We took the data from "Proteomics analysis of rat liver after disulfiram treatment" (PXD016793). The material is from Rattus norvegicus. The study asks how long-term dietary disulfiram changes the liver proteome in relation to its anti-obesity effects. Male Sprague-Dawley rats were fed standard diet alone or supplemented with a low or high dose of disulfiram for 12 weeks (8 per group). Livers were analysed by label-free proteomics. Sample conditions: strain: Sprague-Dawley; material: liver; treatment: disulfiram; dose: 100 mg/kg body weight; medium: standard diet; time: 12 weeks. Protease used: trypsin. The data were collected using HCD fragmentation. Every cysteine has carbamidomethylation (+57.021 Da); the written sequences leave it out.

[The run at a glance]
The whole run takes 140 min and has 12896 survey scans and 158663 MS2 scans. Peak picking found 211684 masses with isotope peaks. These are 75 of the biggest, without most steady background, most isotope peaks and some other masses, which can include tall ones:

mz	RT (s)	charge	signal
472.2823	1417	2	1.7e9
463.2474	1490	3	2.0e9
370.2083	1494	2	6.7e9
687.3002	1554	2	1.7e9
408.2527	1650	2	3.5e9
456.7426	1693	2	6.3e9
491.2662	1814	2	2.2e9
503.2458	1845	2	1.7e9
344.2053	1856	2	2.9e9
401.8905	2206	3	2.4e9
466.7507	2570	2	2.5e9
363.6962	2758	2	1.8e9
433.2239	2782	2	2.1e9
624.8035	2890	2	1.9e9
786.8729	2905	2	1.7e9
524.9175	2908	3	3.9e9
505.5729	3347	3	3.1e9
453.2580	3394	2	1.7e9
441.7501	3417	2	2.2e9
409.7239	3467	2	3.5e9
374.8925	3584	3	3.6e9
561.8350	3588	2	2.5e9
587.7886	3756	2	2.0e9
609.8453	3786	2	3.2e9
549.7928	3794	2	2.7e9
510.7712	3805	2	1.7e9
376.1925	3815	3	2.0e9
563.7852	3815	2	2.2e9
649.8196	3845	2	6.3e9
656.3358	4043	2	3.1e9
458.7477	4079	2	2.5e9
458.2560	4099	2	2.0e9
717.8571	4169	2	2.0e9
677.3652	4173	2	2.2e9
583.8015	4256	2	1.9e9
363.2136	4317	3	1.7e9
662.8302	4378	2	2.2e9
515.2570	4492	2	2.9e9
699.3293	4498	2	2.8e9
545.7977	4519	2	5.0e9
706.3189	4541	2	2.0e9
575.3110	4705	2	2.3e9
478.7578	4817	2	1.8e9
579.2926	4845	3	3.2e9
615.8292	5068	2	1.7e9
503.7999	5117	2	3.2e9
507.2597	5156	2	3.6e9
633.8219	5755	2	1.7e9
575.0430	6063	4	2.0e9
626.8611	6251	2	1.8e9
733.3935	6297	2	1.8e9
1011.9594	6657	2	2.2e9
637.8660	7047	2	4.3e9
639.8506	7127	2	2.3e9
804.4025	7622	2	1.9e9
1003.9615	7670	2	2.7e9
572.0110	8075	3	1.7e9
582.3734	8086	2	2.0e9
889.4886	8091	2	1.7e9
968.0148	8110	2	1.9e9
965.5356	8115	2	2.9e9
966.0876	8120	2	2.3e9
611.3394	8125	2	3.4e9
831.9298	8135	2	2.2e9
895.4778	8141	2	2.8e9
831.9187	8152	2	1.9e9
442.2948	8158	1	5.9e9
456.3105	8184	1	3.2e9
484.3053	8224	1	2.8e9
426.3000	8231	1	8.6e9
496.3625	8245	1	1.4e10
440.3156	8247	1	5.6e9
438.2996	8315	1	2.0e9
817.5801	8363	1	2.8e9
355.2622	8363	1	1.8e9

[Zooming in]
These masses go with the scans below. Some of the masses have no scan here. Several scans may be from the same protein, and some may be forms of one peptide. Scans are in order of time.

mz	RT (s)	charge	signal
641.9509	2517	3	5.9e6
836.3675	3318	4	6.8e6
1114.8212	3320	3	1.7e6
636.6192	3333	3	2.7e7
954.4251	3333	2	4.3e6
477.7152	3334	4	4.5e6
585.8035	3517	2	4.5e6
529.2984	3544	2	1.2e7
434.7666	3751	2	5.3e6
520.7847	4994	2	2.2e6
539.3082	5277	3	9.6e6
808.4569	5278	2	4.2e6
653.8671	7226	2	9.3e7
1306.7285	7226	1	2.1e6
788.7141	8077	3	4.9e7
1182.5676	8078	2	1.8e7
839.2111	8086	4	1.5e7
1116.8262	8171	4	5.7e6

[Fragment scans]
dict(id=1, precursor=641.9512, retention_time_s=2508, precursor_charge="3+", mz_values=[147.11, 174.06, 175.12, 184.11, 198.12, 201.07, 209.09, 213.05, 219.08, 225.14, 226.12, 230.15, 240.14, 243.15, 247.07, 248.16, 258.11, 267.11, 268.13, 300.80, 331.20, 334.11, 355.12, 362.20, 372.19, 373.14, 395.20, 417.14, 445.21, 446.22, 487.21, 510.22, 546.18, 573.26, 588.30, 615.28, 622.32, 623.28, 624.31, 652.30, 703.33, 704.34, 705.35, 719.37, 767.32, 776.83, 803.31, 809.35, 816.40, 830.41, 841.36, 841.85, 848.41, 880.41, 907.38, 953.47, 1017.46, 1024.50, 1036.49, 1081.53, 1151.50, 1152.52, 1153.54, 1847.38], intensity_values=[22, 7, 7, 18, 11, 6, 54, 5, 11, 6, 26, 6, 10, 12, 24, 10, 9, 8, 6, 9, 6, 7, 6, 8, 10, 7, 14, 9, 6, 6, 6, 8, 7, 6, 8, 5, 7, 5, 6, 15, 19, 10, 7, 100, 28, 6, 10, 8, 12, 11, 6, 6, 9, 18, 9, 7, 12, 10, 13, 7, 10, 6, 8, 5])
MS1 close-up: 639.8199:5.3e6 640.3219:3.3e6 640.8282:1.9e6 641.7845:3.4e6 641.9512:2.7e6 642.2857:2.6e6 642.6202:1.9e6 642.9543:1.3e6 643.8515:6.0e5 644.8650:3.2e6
Interpreted peaks:
  147.11 y(1) +K
  248.16 y(2) +T
  395.20 y(3) +M(ox)
  510.22 y(4) +D
  652.30 y(6) +AA
  767.32 y(7) +D
  880.41 y(8) +L
  1017.46 y(9) +H
  776.83 y(13)++
  841.36 y(14)++ +E
  243.15 b(2) +NK
  372.19 b(3) +E
  487.21 b(4) +D
  615.28 b(5) +Q
  907.38 b(7) +YE
  230.15 y(2)-H2O
  331.20 y(3)-CH4SO
  588.30 y(6)-CH4SO
  703.33 y(7)-CH4SO
  953.47 y(9)-CH4SO
  809.35 y(14)-CH4SO++
  225.14 b(2)-H2O
  226.12 b(2)-NH3
  258.11 DAA internal
Candidate peptides:
  NKEDQYEHLDAADM(ox)TK, high
Probably co-isolated: MDSTEPPYSQK [z=2] - b(2) 247.07, b(3) 334.11, y(3) 362.20, y(5) 622.32, y(6) 719.37, y(7) 848.41, y(9) 1036.49

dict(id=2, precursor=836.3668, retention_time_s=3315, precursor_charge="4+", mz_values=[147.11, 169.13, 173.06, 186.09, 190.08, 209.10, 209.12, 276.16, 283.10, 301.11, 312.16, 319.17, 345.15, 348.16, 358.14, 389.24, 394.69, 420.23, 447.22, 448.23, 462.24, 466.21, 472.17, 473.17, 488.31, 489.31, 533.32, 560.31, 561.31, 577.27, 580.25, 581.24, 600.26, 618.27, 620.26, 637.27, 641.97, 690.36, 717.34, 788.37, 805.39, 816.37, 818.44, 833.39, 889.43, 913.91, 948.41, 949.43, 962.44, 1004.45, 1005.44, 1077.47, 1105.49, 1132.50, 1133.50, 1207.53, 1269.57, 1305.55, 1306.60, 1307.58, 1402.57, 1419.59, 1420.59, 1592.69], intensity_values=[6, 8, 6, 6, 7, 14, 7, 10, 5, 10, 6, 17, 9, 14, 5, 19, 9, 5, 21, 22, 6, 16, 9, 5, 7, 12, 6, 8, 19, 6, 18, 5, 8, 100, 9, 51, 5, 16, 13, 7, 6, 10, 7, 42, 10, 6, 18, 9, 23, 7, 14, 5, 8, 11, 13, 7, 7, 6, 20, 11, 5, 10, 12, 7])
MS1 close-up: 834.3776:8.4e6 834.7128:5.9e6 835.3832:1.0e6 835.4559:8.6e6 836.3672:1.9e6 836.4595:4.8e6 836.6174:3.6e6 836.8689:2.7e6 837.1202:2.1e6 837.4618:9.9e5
Interpreted peaks:
  147.11 y(1) +K
  319.17 y(3) +GD
  618.27 y(6) +PSD
  717.34 y(7) +V
  788.37 y(8) +A
  394.69 y(8)++
  889.43 y(9) +T
  1004.45 y(10) +D
  1132.50 y(12) +GA
  1269.57 y(13) +H
  913.91 y(19)++
  962.44 y(20)++ +P
  641.97 y(20)+++
  1105.49 y(23)++ +GDN
  209.10 b(2) +HA
  466.21 b(4) +EQ
  580.25 b(5) +N
  637.27 b(6) +G
  833.39 b(8) +PV
  948.41 b(9) +D
  1005.44 b(10) +G
  1133.50 b(11) +Q
  1305.55 b(13) +GD
  1419.59 b(14) +N
  600.26 y(6)-H2O
  816.37 b(8)-NH3
  1402.57 b(14)-NH3
  805.39 a(8)
  173.06 DG internal
  186.09 GQ internal
  301.11 DGQ internal
  312.16 PVD internal
  358.14 DGQG internal
  472.17 PSDGD internal
  1420.59 b(14) M+1
Candidate peptides:
  HAEQNGPVDGQGDNPGTQAAEHGADTAVPSDGDK, high

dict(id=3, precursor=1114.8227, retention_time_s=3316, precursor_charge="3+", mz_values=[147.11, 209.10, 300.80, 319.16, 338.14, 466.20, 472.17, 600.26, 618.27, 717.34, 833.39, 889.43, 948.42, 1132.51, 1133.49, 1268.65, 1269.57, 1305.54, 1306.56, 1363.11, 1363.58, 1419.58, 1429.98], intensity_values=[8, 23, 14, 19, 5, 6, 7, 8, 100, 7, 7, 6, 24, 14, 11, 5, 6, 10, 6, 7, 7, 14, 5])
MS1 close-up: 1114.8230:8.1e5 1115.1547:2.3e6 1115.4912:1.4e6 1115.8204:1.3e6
Same neutral mass as scan 2, in a different charge state and at about the same time. Recurring here: that scan's b(14), y(1), y(3), y(6), y(7), y(9), y(12) and y(13).
Interpreted peaks:
  147.11 y(1) +K
  319.16 y(3) +GD
  618.27 y(6) +PSD
  717.34 y(7) +V
  889.43 y(9) +TA
  1132.51 y(12) +GAD
  1269.57 y(13) +H
  209.10 b(2) +HA
  338.14 b(3) +E
  466.20 b(4) +Q
  833.39 b(8)
  948.42 b(9) +D
  1133.49 b(11) +GQ
  1305.54 b(13) +GD
  1419.58 b(14) +N
  1363.11 b(28)++
  600.26 y(6)-H2O
  472.17 PSDGD internal
Candidate peptides:
  HAEQNGPVDGQGDNPGTQAAEHGADTAVPSDGDK, fairly high

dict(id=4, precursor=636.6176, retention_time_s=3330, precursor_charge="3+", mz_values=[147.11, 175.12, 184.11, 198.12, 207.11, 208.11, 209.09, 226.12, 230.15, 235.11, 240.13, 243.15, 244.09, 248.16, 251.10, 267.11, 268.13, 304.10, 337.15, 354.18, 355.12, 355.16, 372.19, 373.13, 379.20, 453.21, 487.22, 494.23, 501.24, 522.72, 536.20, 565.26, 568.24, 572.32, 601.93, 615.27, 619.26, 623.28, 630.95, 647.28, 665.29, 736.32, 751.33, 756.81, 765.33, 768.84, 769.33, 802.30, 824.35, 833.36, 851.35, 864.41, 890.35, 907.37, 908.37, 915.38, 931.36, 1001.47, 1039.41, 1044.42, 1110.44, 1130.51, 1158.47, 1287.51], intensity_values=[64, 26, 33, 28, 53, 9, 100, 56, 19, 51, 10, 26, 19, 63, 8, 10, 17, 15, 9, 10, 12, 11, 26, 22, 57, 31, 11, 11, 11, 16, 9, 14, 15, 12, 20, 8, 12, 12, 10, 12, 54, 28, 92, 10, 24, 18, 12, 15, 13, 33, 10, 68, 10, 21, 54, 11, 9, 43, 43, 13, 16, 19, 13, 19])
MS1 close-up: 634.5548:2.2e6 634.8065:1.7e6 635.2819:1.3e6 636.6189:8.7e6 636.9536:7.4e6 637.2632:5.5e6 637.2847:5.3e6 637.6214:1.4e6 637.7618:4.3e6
Compared with scan 1, this peptide measures about 16.00 Da lighter. Shared peaks include that scan's b(2), b(3), b(4), b(5), b(7), y(1) and y(2). Shifted by that mass: that scan's y(3) to 379.20, y(4) to 494.23, y(7) to 751.33, y(8) to 864.41, y(9) to 1001.47.
Interpreted peaks:
  147.11 y(1) +K
  248.16 y(2) +T
  379.20 y(3) +M
  494.23 y(4) +D
  565.26 y(5) +A
  751.33 y(7) +DA
  864.41 y(8) +L
  1001.47 y(9) +H
  501.24 y(9)++
  1130.51 y(10) +E
  768.84 y(13)++ +DQY
  833.36 y(14)++ +E
  243.15 b(2) +NK
  372.19 b(3) +E
  487.22 b(4) +D
  615.27 b(5) +Q
  907.37 b(7) +YE
  1044.42 b(8) +H
  522.72 b(8)++
  765.33 b(13)++
  230.15 y(2)-H2O
  824.35 y(14)-H2O++
  226.12 b(2)-NH3
  354.18 b(3)-H2O
  355.16 b(3)-NH3
  235.11 b(4)-H2O++
  890.35 b(7)-NH3
  756.81 b(13)-NH3++
  630.95 precursor-NH3+++
  244.09 DQ internal
  267.11 EH internal
  355.12 EDQ-H2O internal
  373.13 EDQ internal
  536.20 EDQY internal
Candidate peptides:
  NKEDQYEHLDAADMTK, high
Probably co-isolated: YAMGDAPDYDR [z=2] - y(1) 175.12, y(3) 453.21, y(4) 568.24, y(5) 665.29, y(6) 736.32, y(7) 851.35, y(8) 908.37, y(9) 1039.41, y(10) 1110.44

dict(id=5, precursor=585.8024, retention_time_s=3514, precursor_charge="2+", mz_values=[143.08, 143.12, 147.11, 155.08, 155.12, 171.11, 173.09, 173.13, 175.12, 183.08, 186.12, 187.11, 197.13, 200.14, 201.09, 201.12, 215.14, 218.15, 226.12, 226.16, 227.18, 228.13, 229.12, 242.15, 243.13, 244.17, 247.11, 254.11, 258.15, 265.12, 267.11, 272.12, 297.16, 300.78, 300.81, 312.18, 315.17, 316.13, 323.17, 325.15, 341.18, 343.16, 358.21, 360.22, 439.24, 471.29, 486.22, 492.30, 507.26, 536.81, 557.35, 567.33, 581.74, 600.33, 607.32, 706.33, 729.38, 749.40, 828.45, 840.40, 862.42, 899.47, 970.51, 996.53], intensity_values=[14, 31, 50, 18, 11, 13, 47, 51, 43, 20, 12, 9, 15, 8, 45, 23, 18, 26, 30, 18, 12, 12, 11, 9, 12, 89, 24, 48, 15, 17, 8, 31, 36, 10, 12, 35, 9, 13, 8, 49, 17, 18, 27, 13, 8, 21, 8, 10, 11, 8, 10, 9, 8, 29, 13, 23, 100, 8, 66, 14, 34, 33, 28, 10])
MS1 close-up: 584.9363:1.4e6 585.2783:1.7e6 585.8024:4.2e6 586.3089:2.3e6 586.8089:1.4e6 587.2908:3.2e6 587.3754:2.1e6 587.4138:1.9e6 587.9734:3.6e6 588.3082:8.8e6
Interpreted peaks:
  147.11 y(1) +K
  244.17 y(2) +P
  358.21 y(3) +N
  471.29 y(4) +L
  600.33 y(5) +E
  729.38 y(6) +E
  828.45 y(7) +V
  899.47 y(8) +A
  970.51 y(9) +A
  201.09 b(2) +EA
  272.12 b(3) +A
  343.16 b(4) +A
  226.16 y(2)-H2O
  341.18 y(3)-NH3
  183.08 b(2)-H2O
  254.11 b(3)-H2O
  325.15 b(4)-H2O
  173.09 a(2)
  315.17 a(4)
  143.08 AA internal
  143.12 AV-CO internal
  171.11 AV internal
  200.14 LN-CO internal
  201.12 VE-CO internal
  215.14 EL-CO internal
  228.13 LN internal
  229.12 VE internal
  242.15 AAV internal
  243.13 EL internal
  486.22 EELN internal
Candidate peptides:
  EAAAVEELNPK, high

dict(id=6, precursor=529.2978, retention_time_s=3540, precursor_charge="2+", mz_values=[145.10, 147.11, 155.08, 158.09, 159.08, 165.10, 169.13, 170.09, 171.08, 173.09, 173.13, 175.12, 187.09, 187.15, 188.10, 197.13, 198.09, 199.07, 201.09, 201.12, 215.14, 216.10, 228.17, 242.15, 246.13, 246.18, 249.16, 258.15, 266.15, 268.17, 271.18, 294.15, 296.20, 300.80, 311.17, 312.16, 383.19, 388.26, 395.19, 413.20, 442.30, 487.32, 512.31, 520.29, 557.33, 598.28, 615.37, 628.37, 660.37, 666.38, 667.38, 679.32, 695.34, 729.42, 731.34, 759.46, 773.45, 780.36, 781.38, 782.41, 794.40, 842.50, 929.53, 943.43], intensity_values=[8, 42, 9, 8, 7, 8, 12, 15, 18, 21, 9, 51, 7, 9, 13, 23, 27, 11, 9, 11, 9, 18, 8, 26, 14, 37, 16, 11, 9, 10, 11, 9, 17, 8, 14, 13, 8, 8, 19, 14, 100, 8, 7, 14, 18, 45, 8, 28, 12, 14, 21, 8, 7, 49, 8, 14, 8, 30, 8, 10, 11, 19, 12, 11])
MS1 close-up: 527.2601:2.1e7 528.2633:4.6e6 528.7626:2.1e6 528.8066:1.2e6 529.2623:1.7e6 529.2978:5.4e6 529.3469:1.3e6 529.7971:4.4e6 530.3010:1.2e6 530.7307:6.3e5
Interpreted peaks:
  147.11 y(1) +K
  246.18 y(2) +V
  442.30 y(4) +PV
  557.33 y(5) +D
  628.37 y(6) +A
  729.42 y(7) +T
  842.50 y(8) +L
  929.53 y(9) +S
  216.10 b(2) +QS
  228.17 y(2)-H2O
  198.09 b(2)-H2O
  199.07 b(2)-NH3
  311.17 b(3)-H2O
  312.16 b(3)-NH3
  413.20 b(4)-NH3
  598.28 b(6)-H2O
  794.40 b(8)-H2O
  188.10 a(2)
  520.29 precursor-H2O++
  145.10 TA-CO internal
  155.08 TA-H2O internal
  169.13 PV-CO internal
  173.09 TA internal
  173.13 SL-CO internal
  187.15 LT-CO internal
  197.13 PV internal
  201.12 SL internal
  215.14 LT internal
  296.20 PVV internal
  383.19 ADPV internal
Candidate peptides:
  QSLTADPVVK, high

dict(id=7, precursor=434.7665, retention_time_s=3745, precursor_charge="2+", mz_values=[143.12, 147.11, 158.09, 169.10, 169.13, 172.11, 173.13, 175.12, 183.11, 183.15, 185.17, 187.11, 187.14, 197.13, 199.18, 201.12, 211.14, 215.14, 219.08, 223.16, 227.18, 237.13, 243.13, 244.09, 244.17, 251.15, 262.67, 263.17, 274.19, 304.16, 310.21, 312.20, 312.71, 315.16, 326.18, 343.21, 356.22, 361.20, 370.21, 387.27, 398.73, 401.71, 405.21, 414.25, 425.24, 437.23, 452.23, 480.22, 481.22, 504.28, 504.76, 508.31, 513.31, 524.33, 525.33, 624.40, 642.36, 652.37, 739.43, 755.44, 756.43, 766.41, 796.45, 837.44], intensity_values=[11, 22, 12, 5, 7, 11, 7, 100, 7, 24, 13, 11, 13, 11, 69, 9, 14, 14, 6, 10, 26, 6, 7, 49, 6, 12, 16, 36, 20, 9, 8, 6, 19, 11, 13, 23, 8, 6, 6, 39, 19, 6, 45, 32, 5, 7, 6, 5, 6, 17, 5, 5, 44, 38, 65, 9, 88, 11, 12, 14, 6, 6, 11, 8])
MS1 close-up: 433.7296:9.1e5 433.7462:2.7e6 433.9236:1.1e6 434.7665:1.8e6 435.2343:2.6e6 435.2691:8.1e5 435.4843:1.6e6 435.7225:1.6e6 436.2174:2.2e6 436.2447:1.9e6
Interpreted peaks:
  175.12 y(1) +R
  343.21 y(3) +PA
  414.25 y(4) +A
  513.31 y(5) +V
  642.36 y(6) +E
  755.44 y(7) +L
  227.18 b(2) +LL
  356.22 b(3) +E
  158.09 y(1)-NH3
  326.18 y(3)-NH3
  199.18 a(2)
Candidate peptides:
  LLEVAPAR, high

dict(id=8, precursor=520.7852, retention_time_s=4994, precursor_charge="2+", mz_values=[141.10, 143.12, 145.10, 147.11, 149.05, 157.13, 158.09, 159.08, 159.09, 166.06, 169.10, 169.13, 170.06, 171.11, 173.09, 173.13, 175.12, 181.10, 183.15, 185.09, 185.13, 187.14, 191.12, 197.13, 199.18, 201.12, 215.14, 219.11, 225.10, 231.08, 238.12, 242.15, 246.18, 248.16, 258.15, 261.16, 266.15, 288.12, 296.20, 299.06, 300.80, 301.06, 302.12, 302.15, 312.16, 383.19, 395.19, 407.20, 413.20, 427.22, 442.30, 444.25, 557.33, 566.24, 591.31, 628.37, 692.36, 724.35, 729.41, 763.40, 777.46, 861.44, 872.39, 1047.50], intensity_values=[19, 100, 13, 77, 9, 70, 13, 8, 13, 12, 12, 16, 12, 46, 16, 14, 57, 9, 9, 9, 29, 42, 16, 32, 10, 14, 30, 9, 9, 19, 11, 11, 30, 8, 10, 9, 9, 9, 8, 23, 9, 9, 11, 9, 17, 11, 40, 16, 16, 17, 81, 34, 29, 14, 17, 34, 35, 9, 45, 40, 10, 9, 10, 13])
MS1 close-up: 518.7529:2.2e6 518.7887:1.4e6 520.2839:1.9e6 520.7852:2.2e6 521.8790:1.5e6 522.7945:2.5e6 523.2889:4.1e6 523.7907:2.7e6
Relative to scan 6, this peptide measures about 17.03 Da lighter. The peaks in common include scan 6's y(1), y(2), y(4), y(5), y(6) and y(7).
Interpreted peaks:
  147.11 y(1) +K
  246.18 y(2) +V
  442.30 y(4) +PV
  557.33 y(5) +D
  628.37 y(6) +A
  729.41 y(7) +T
  312.16 b(3) +(pyro)-QSL
  413.20 b(4) +T
  395.19 b(4)-H2O
  288.12 TAD internal
  296.20 PVV internal
  383.19 ADPV internal
Candidate peptides:
  (pyro)-QSLTADPVVK, high

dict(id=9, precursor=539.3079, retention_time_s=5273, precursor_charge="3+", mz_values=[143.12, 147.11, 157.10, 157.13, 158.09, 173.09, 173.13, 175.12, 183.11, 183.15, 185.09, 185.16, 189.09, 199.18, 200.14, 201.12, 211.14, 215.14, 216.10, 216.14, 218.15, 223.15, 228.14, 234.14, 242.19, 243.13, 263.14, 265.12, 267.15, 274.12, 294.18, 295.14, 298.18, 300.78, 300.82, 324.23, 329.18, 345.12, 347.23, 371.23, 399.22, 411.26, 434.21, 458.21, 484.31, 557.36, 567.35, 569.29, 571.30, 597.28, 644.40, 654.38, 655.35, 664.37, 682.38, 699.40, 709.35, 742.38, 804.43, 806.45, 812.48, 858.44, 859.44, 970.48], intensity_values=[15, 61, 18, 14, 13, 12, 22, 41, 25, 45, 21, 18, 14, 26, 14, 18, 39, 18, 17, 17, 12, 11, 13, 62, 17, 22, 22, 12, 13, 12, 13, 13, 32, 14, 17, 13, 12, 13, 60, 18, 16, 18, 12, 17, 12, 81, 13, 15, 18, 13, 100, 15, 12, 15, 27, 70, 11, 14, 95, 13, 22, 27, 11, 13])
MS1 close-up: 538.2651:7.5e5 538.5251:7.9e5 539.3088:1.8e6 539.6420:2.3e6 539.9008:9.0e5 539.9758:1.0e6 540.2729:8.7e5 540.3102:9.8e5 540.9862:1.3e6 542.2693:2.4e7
Interpreted peaks:
  147.11 y(1) +K
  234.14 y(2) +S
  347.23 y(3) +I
  557.36 y(5) +PI
  644.40 y(6) +S
  804.43 y(7) +C
  242.19 b(2) +IK
  371.23 b(3) +E
  484.31 b(4) +L
  699.40 b(6) +TN
  812.48 b(7) +I
  216.14 y(2)-H2O
  567.35 b(5)-H2O
  682.38 b(6)-NH3
  157.10 SP-CO internal
  173.13 IS-CO internal
  183.11 IS-H2O internal
  183.15 PI-CO internal
  185.09 SP internal
  200.14 NI-CO internal
  201.12 IS internal
  211.14 PI internal
  215.14 LT internal
  216.10 TN internal
  228.14 NI internal
  243.13 EL internal
  274.12 IC internal
  298.18 SPI internal
  324.23 PII internal
  329.18 LTN internal
  411.26 SPII internal
Candidate peptides:
  IKELTNICSPIISK, high

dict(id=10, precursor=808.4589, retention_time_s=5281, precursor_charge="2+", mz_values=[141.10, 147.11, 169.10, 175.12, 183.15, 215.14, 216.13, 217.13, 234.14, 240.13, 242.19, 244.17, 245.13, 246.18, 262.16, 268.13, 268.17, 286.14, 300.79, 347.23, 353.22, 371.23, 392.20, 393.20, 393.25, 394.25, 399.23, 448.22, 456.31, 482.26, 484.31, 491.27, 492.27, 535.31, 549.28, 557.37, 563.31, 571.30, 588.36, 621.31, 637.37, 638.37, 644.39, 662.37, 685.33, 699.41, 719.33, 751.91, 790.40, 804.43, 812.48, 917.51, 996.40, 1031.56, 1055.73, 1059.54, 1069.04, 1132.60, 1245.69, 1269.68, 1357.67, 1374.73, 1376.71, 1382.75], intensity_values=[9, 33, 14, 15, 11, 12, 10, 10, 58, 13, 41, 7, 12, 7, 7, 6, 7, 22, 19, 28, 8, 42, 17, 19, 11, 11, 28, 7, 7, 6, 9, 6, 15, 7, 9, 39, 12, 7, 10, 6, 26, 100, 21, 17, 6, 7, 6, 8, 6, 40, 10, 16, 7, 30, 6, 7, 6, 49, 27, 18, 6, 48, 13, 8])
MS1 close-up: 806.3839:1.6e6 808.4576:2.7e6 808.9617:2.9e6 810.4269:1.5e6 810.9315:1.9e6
The same neutral mass as scan 9, in a different charge state and at about the same time. Shared peaks include scan 9's b(6), b(7), y(1), y(2), y(3), y(5), y(6) and y(7).
Interpreted peaks:
  147.11 y(1) +K
  234.14 y(2) +S
  347.23 y(3) +I
  557.37 y(5) +PI
  644.39 y(6) +S
  804.43 y(7) +C
  917.51 y(8) +I
  1031.56 y(9) +N
  1132.60 y(10) +T
  1245.69 y(11) +L
  1374.73 y(12) +E
  751.91 y(13)++ +K
  242.19 b(2) +IK
  371.23 b(3) +E
  484.31 b(4) +L
  699.41 b(6) +TN
  812.48 b(7) +I
  1059.54 b(9) +CS
  1269.68 b(11) +PI
  1382.75 b(12) +I
  216.13 y(2)-H2O
  353.22 b(3)-H2O
  456.31 a(4)
  215.14 LT internal
Candidate peptides:
  IKELTNICSPIISK, high

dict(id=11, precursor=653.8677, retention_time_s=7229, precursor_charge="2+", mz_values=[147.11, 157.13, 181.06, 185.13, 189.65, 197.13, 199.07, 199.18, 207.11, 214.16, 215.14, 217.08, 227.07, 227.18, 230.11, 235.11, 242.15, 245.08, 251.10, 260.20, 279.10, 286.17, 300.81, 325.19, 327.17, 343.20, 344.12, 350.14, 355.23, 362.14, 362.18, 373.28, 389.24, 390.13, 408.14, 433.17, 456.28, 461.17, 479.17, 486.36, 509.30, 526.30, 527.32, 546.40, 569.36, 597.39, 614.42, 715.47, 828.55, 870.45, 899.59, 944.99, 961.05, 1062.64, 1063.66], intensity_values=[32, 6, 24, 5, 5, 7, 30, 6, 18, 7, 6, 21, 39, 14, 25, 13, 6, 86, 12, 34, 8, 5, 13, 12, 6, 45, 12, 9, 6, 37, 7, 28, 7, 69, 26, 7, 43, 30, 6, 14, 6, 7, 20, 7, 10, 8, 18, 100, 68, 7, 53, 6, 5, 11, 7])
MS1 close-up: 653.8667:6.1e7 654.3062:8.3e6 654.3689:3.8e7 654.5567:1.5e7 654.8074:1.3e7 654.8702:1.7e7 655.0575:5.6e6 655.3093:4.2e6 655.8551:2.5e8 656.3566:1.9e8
Interpreted peaks:
  147.11 y(1) +K
  260.20 y(2) +L
  373.28 y(3) +I
  486.36 y(4) +I
  614.42 y(5) +Q
  715.47 y(6) +T
  828.55 y(7) +L
  899.59 y(8) +A
  1062.64 y(9) +Y
  245.08 b(2) +ED
  408.14 b(3) +Y
  597.39 y(5)-NH3
  227.07 b(2)-H2O
  390.13 b(3)-H2O
  461.17 b(4)-H2O
  217.08 a(2)
  157.13 AL-CO internal
  185.13 AL internal
  197.13 LT-H2O internal
  199.18 II-CO internal
  207.11 YA-CO internal
  214.16 QI-CO internal
  215.14 LT internal
  227.18 II internal
  230.11 TQ internal
  235.11 YA internal
  242.15 QI internal
  251.10 DY-CO internal
  279.10 DY internal
  286.17 ALT internal
  325.19 LTQ-H2O internal
  343.20 LTQ internal
  350.14 DYA internal
  355.23 QII internal
  456.28 LTQI internal
Candidate peptides:
  EDYALTQIILK, high

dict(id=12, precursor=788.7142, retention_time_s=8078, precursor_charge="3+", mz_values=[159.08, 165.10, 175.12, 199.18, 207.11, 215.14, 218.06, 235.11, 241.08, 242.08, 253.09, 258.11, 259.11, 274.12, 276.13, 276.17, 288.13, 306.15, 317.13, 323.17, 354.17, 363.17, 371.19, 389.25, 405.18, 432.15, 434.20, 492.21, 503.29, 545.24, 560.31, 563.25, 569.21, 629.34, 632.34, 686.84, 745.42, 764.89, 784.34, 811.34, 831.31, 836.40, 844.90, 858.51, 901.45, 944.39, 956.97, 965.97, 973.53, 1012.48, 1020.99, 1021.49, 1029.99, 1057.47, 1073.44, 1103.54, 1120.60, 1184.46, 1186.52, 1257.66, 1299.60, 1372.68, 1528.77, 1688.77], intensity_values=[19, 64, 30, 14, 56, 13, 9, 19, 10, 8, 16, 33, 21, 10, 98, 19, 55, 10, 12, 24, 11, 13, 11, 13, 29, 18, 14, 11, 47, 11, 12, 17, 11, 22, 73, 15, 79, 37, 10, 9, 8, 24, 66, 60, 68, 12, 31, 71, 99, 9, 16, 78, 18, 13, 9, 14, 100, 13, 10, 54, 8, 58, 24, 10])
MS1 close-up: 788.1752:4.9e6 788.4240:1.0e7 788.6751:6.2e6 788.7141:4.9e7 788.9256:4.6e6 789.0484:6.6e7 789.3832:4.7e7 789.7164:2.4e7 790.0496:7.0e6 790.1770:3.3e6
Interpreted peaks:
  175.12 y(1) +R
  276.17 y(2) +T
  389.25 y(3) +L
  503.29 y(4) +N
  632.34 y(5) +E
  745.42 y(6) +I
  858.51 y(7) +I
  973.53 y(8) +D
  1120.60 y(9) +F
  1257.66 y(10) +H
  629.34 y(10)++
  1372.68 y(11) +D
  686.84 y(11)++
  1528.77 y(13) +GV
  764.89 y(13)++
  844.90 y(14)++ +C
  901.45 y(15)++ +L
  965.97 y(16)++ +E
  1029.99 y(17)++ +Q
  1103.54 y(18)++ +F
  159.08 b(2) +AS
  306.15 b(3) +F
  434.20 b(4) +Q
  563.25 b(5) +E
  836.40 y(14)-NH3++
  956.97 y(16)-H2O++
  1020.99 y(17)-H2O++
  1021.49 y(17)-NH3++
  288.13 b(3)-H2O
  545.24 b(5)-H2O
  207.11 SF-CO internal
  215.14 LT internal
  218.06 CG internal
  235.11 SF internal
  253.09 DH internal
  258.11 QE internal
  274.12 LC internal
  276.13 FQ internal
  317.13 CGV internal
  363.17 SFQ internal
  371.19 QEL internal
  405.18 FQE internal
  432.15 CGVD internal
  492.21 SFQE internal
Candidate peptides:
  ASFQELCGVDHFDIIENLTR, high

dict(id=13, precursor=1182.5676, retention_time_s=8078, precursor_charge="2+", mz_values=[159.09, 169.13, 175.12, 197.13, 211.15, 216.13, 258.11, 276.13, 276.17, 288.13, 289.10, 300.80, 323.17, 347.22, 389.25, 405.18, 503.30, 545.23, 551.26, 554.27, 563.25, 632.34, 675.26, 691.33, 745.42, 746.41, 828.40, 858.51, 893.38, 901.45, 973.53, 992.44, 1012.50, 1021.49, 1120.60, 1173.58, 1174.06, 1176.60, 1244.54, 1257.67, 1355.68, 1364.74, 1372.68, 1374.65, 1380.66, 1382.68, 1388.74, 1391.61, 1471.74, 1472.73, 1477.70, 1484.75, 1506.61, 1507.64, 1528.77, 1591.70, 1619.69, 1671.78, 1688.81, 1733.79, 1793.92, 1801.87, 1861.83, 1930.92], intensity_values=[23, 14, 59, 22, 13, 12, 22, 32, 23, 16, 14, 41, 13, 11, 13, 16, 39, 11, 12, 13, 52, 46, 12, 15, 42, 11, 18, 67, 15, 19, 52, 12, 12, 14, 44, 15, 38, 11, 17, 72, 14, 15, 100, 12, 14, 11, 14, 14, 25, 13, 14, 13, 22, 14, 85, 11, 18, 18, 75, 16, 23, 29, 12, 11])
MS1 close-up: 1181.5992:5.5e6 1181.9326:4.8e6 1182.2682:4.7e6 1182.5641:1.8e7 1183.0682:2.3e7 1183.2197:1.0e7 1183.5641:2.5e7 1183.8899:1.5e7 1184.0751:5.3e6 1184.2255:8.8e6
The same neutral mass as scan 12, in a different charge state and at about the same time. The peaks in common include scan 12's y(6), y(7), y(8), y(9), y(10), y(11), y(13) and y(15)++.
Interpreted peaks:
  175.12 y(1) +R
  276.17 y(2) +T
  389.25 y(3) +L
  503.30 y(4) +N
  632.34 y(5) +E
  745.42 y(6) +I
  858.51 y(7) +I
  973.53 y(8) +D
  1120.60 y(9) +F
  1257.67 y(10) +H
  1372.68 y(11) +D
  1471.74 y(12) +V
  1528.77 y(13) +G
  1688.81 y(14) +C
  1801.87 y(15) +L
  901.45 y(15)++
  1930.92 y(16) +E
  563.25 b(5)
  893.38 b(8) +LCG
  992.44 b(9) +V
  1244.54 b(11) +DH
  1391.61 b(12) +F
  1506.61 b(13) +D
  1619.69 b(14) +I
  1861.83 b(16) +IE
  1355.68 y(11)-NH3
  1671.78 y(14)-NH3
  1021.49 y(17)-NH3++
  288.13 b(3)-H2O
  545.23 b(5)-H2O
  1173.58 precursor-H2O++
  1174.06 precursor-NH3++
  258.11 QE internal
  276.13 FQ internal
  405.18 FQE internal
Candidate peptides:
  ASFQELCGVDHFDIIENLTR, high

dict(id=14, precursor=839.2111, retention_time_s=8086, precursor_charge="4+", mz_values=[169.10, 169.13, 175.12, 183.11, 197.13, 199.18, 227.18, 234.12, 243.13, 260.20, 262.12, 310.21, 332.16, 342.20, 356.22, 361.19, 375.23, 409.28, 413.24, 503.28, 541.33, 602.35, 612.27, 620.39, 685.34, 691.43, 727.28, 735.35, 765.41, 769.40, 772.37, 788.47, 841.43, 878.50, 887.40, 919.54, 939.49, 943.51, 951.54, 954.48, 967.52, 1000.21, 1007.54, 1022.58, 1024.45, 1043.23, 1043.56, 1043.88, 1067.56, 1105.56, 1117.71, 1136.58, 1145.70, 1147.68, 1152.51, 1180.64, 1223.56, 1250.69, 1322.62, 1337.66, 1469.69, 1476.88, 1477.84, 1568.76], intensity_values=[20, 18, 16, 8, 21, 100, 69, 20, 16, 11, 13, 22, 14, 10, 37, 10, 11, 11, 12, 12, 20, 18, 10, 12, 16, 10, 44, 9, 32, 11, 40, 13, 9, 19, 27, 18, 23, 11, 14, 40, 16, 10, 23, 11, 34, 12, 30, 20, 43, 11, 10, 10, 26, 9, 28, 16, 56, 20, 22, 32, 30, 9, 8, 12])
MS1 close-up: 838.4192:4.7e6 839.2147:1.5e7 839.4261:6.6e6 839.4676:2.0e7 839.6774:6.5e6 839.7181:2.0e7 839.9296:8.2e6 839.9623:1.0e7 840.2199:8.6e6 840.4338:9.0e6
Compared with scan 7, this peptide measures about 2485.30 Da heavier. Recurring here: that scan's b(2), b(3) and y(1).
Interpreted peaks:
  175.12 y(1) +R
  685.34 y(5)
  772.37 y(6) +S
  887.40 y(7) +D
  1024.45 y(8) +H
  1152.51 y(9) +Q
  1223.56 y(10) +A
  612.27 y(10)++
  1322.62 y(11) +V
  1469.69 y(12) +F
  735.35 y(12)++
  1568.76 y(13) +V
  841.43 y(14)++ +L
  939.49 y(16)++ +PV
  943.51 y(25)+++
  1000.21 y(27)+++ +VA
  1043.23 y(28)+++ +E
  227.18 b(2) +LL
  356.22 b(3) +E
  1145.70 b(11)
  1476.88 b(14) +PAY
  199.18 a(2)
  1117.71 a(11)
  169.10 AP internal
  169.13 PV-CO internal
  197.13 PV internal
  243.13 LE internal
  310.21 PVL internal
  332.16 PAY internal
  342.20 LEV internal
  409.28 PVLV internal
  413.24 LEVA internal
  620.39 PARPVV internal
  1043.56 y(28)+++ M+1
Candidate peptides:
  LLEVAPARPVVPAYPVLVFVAQHDSPEFHR, high

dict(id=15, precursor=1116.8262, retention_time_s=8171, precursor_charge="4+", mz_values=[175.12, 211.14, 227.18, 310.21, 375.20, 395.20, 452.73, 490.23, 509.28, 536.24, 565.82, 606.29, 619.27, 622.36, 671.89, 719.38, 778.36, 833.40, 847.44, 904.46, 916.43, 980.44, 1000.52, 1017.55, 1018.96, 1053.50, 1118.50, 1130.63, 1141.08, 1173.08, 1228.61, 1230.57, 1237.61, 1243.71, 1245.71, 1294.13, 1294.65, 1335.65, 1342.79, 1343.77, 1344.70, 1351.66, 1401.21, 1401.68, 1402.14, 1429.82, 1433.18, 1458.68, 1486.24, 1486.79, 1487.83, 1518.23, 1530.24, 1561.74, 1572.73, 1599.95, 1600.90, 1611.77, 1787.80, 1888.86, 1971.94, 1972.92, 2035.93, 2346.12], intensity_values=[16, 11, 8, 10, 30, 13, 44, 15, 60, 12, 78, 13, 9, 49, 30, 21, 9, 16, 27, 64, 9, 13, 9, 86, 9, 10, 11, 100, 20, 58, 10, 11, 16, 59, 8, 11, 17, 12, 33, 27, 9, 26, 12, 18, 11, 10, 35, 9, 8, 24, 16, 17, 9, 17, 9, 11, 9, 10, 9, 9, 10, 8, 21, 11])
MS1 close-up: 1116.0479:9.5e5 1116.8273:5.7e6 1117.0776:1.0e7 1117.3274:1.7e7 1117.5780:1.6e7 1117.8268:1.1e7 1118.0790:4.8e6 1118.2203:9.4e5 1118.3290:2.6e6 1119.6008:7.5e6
Interpreted peaks:
  175.12 y(1) +R
  375.20 y(3) +AE
  490.23 y(4) +D
  619.27 y(5) +E
  833.40 y(7) +TL
  980.44 y(8) +M(ox)
  1230.57 y(10) +LH
  1458.68 y(12) +DL
  1572.73 y(13) +N
  1787.80 y(15) +SQ
  1888.86 y(16) +T
  2035.93 y(17) +F
  1173.08 y(20)++ +PLV
  1237.61 y(21)++ +E
  1294.13 y(22)++ +L
  1351.66 y(23)++ +D
  1433.18 y(24)++ +Y
  1518.23 y(26)++ +GI
  1561.74 y(27)++ +S
  395.20 b(4)
  606.29 b(6) +PN
  719.38 b(7) +I
  847.44 b(8) +Q
  904.46 b(9) +G
  452.73 b(9)++
  1017.55 b(10) +L
  509.28 b(10)++
  1130.63 b(11) +L
  565.82 b(11)++
  1243.71 b(12) +L
  622.36 b(12)++
  1342.79 b(13) +V
  671.89 b(13)++
  1429.82 b(14) +S
  916.43 y(8)-CH4SO
  1053.50 y(9)-CH4SO
  778.36 y(13)-NH3++
  1971.94 y(17)-CH4SO
  1141.08 y(20)-CH4SO++
  1228.61 y(21)-H2O++
  1486.24 y(26)-CH4SO++
  1000.52 b(10)-NH3
  211.14 PL internal
  227.18 LL internal
  310.21 PLV internal
Candidate peptides:
  HGVTPNIQGLLLVSGIYDLEPLVFTSQNDLLHM(ox)TLEDAER, high

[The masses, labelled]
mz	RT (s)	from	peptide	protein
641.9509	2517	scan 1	NKEDQYEHLDAADM(ox)TK	Hspa4
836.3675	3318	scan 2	HAEQNGPVDGQGDNPGTQAAEHGADTAVPSDGDK	Hspa4
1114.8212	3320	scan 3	HAEQNGPVDGQGDNPGTQAAEHGADTAVPSDGDK	Hspa4
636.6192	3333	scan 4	NKEDQYEHLDAADMTK	Hspa4
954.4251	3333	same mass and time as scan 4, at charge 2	NKEDQYEHLDAADMTK	Hspa4
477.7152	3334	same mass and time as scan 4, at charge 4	NKEDQYEHLDAADMTK	Hspa4
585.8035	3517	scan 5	EAAAVEELNPK	Nap1l4
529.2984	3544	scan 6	QSLTADPVVK	Hspa4
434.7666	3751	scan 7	LLEVAPAR	Afmid
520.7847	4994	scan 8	(pyro)-QSLTADPVVK	Hspa4
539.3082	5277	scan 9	IKELTNICSPIISK	Hspa4
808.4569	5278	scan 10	IKELTNICSPIISK	Hspa4
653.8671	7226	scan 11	EDYALTQIILK	Afmid
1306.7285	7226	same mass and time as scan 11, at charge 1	EDYALTQIILK	Afmid
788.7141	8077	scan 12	ASFQELCGVDHFDIIENLTR	Afmid
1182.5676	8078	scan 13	ASFQELCGVDHFDIIENLTR	Afmid
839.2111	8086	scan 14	LLEVAPARPVVPAYPVLVFVAQHDSPEFHR	Afmid
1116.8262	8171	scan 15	HGVTPNIQGLLLVSGIYDLEPLVFTSQNDLLHM(ox)TLEDAER	Afmid

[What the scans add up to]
- Scans 1, 2, 3, 4, 6, 8, 9 and 10: 4 peptides of Heat shock 70 kDa protein 4 (Hspa4, O88600). These scans cover residues 718-733, 755-764, 772-785 and 799-832 of its 840 residues.
- Scans 7, 11, 12, 13, 14 and 15: 5 peptides of Kynurenine formamidase (Afmid, M0RC77). These scans cover residues 180-219, 225-254 and 270-300 of its 306 residues.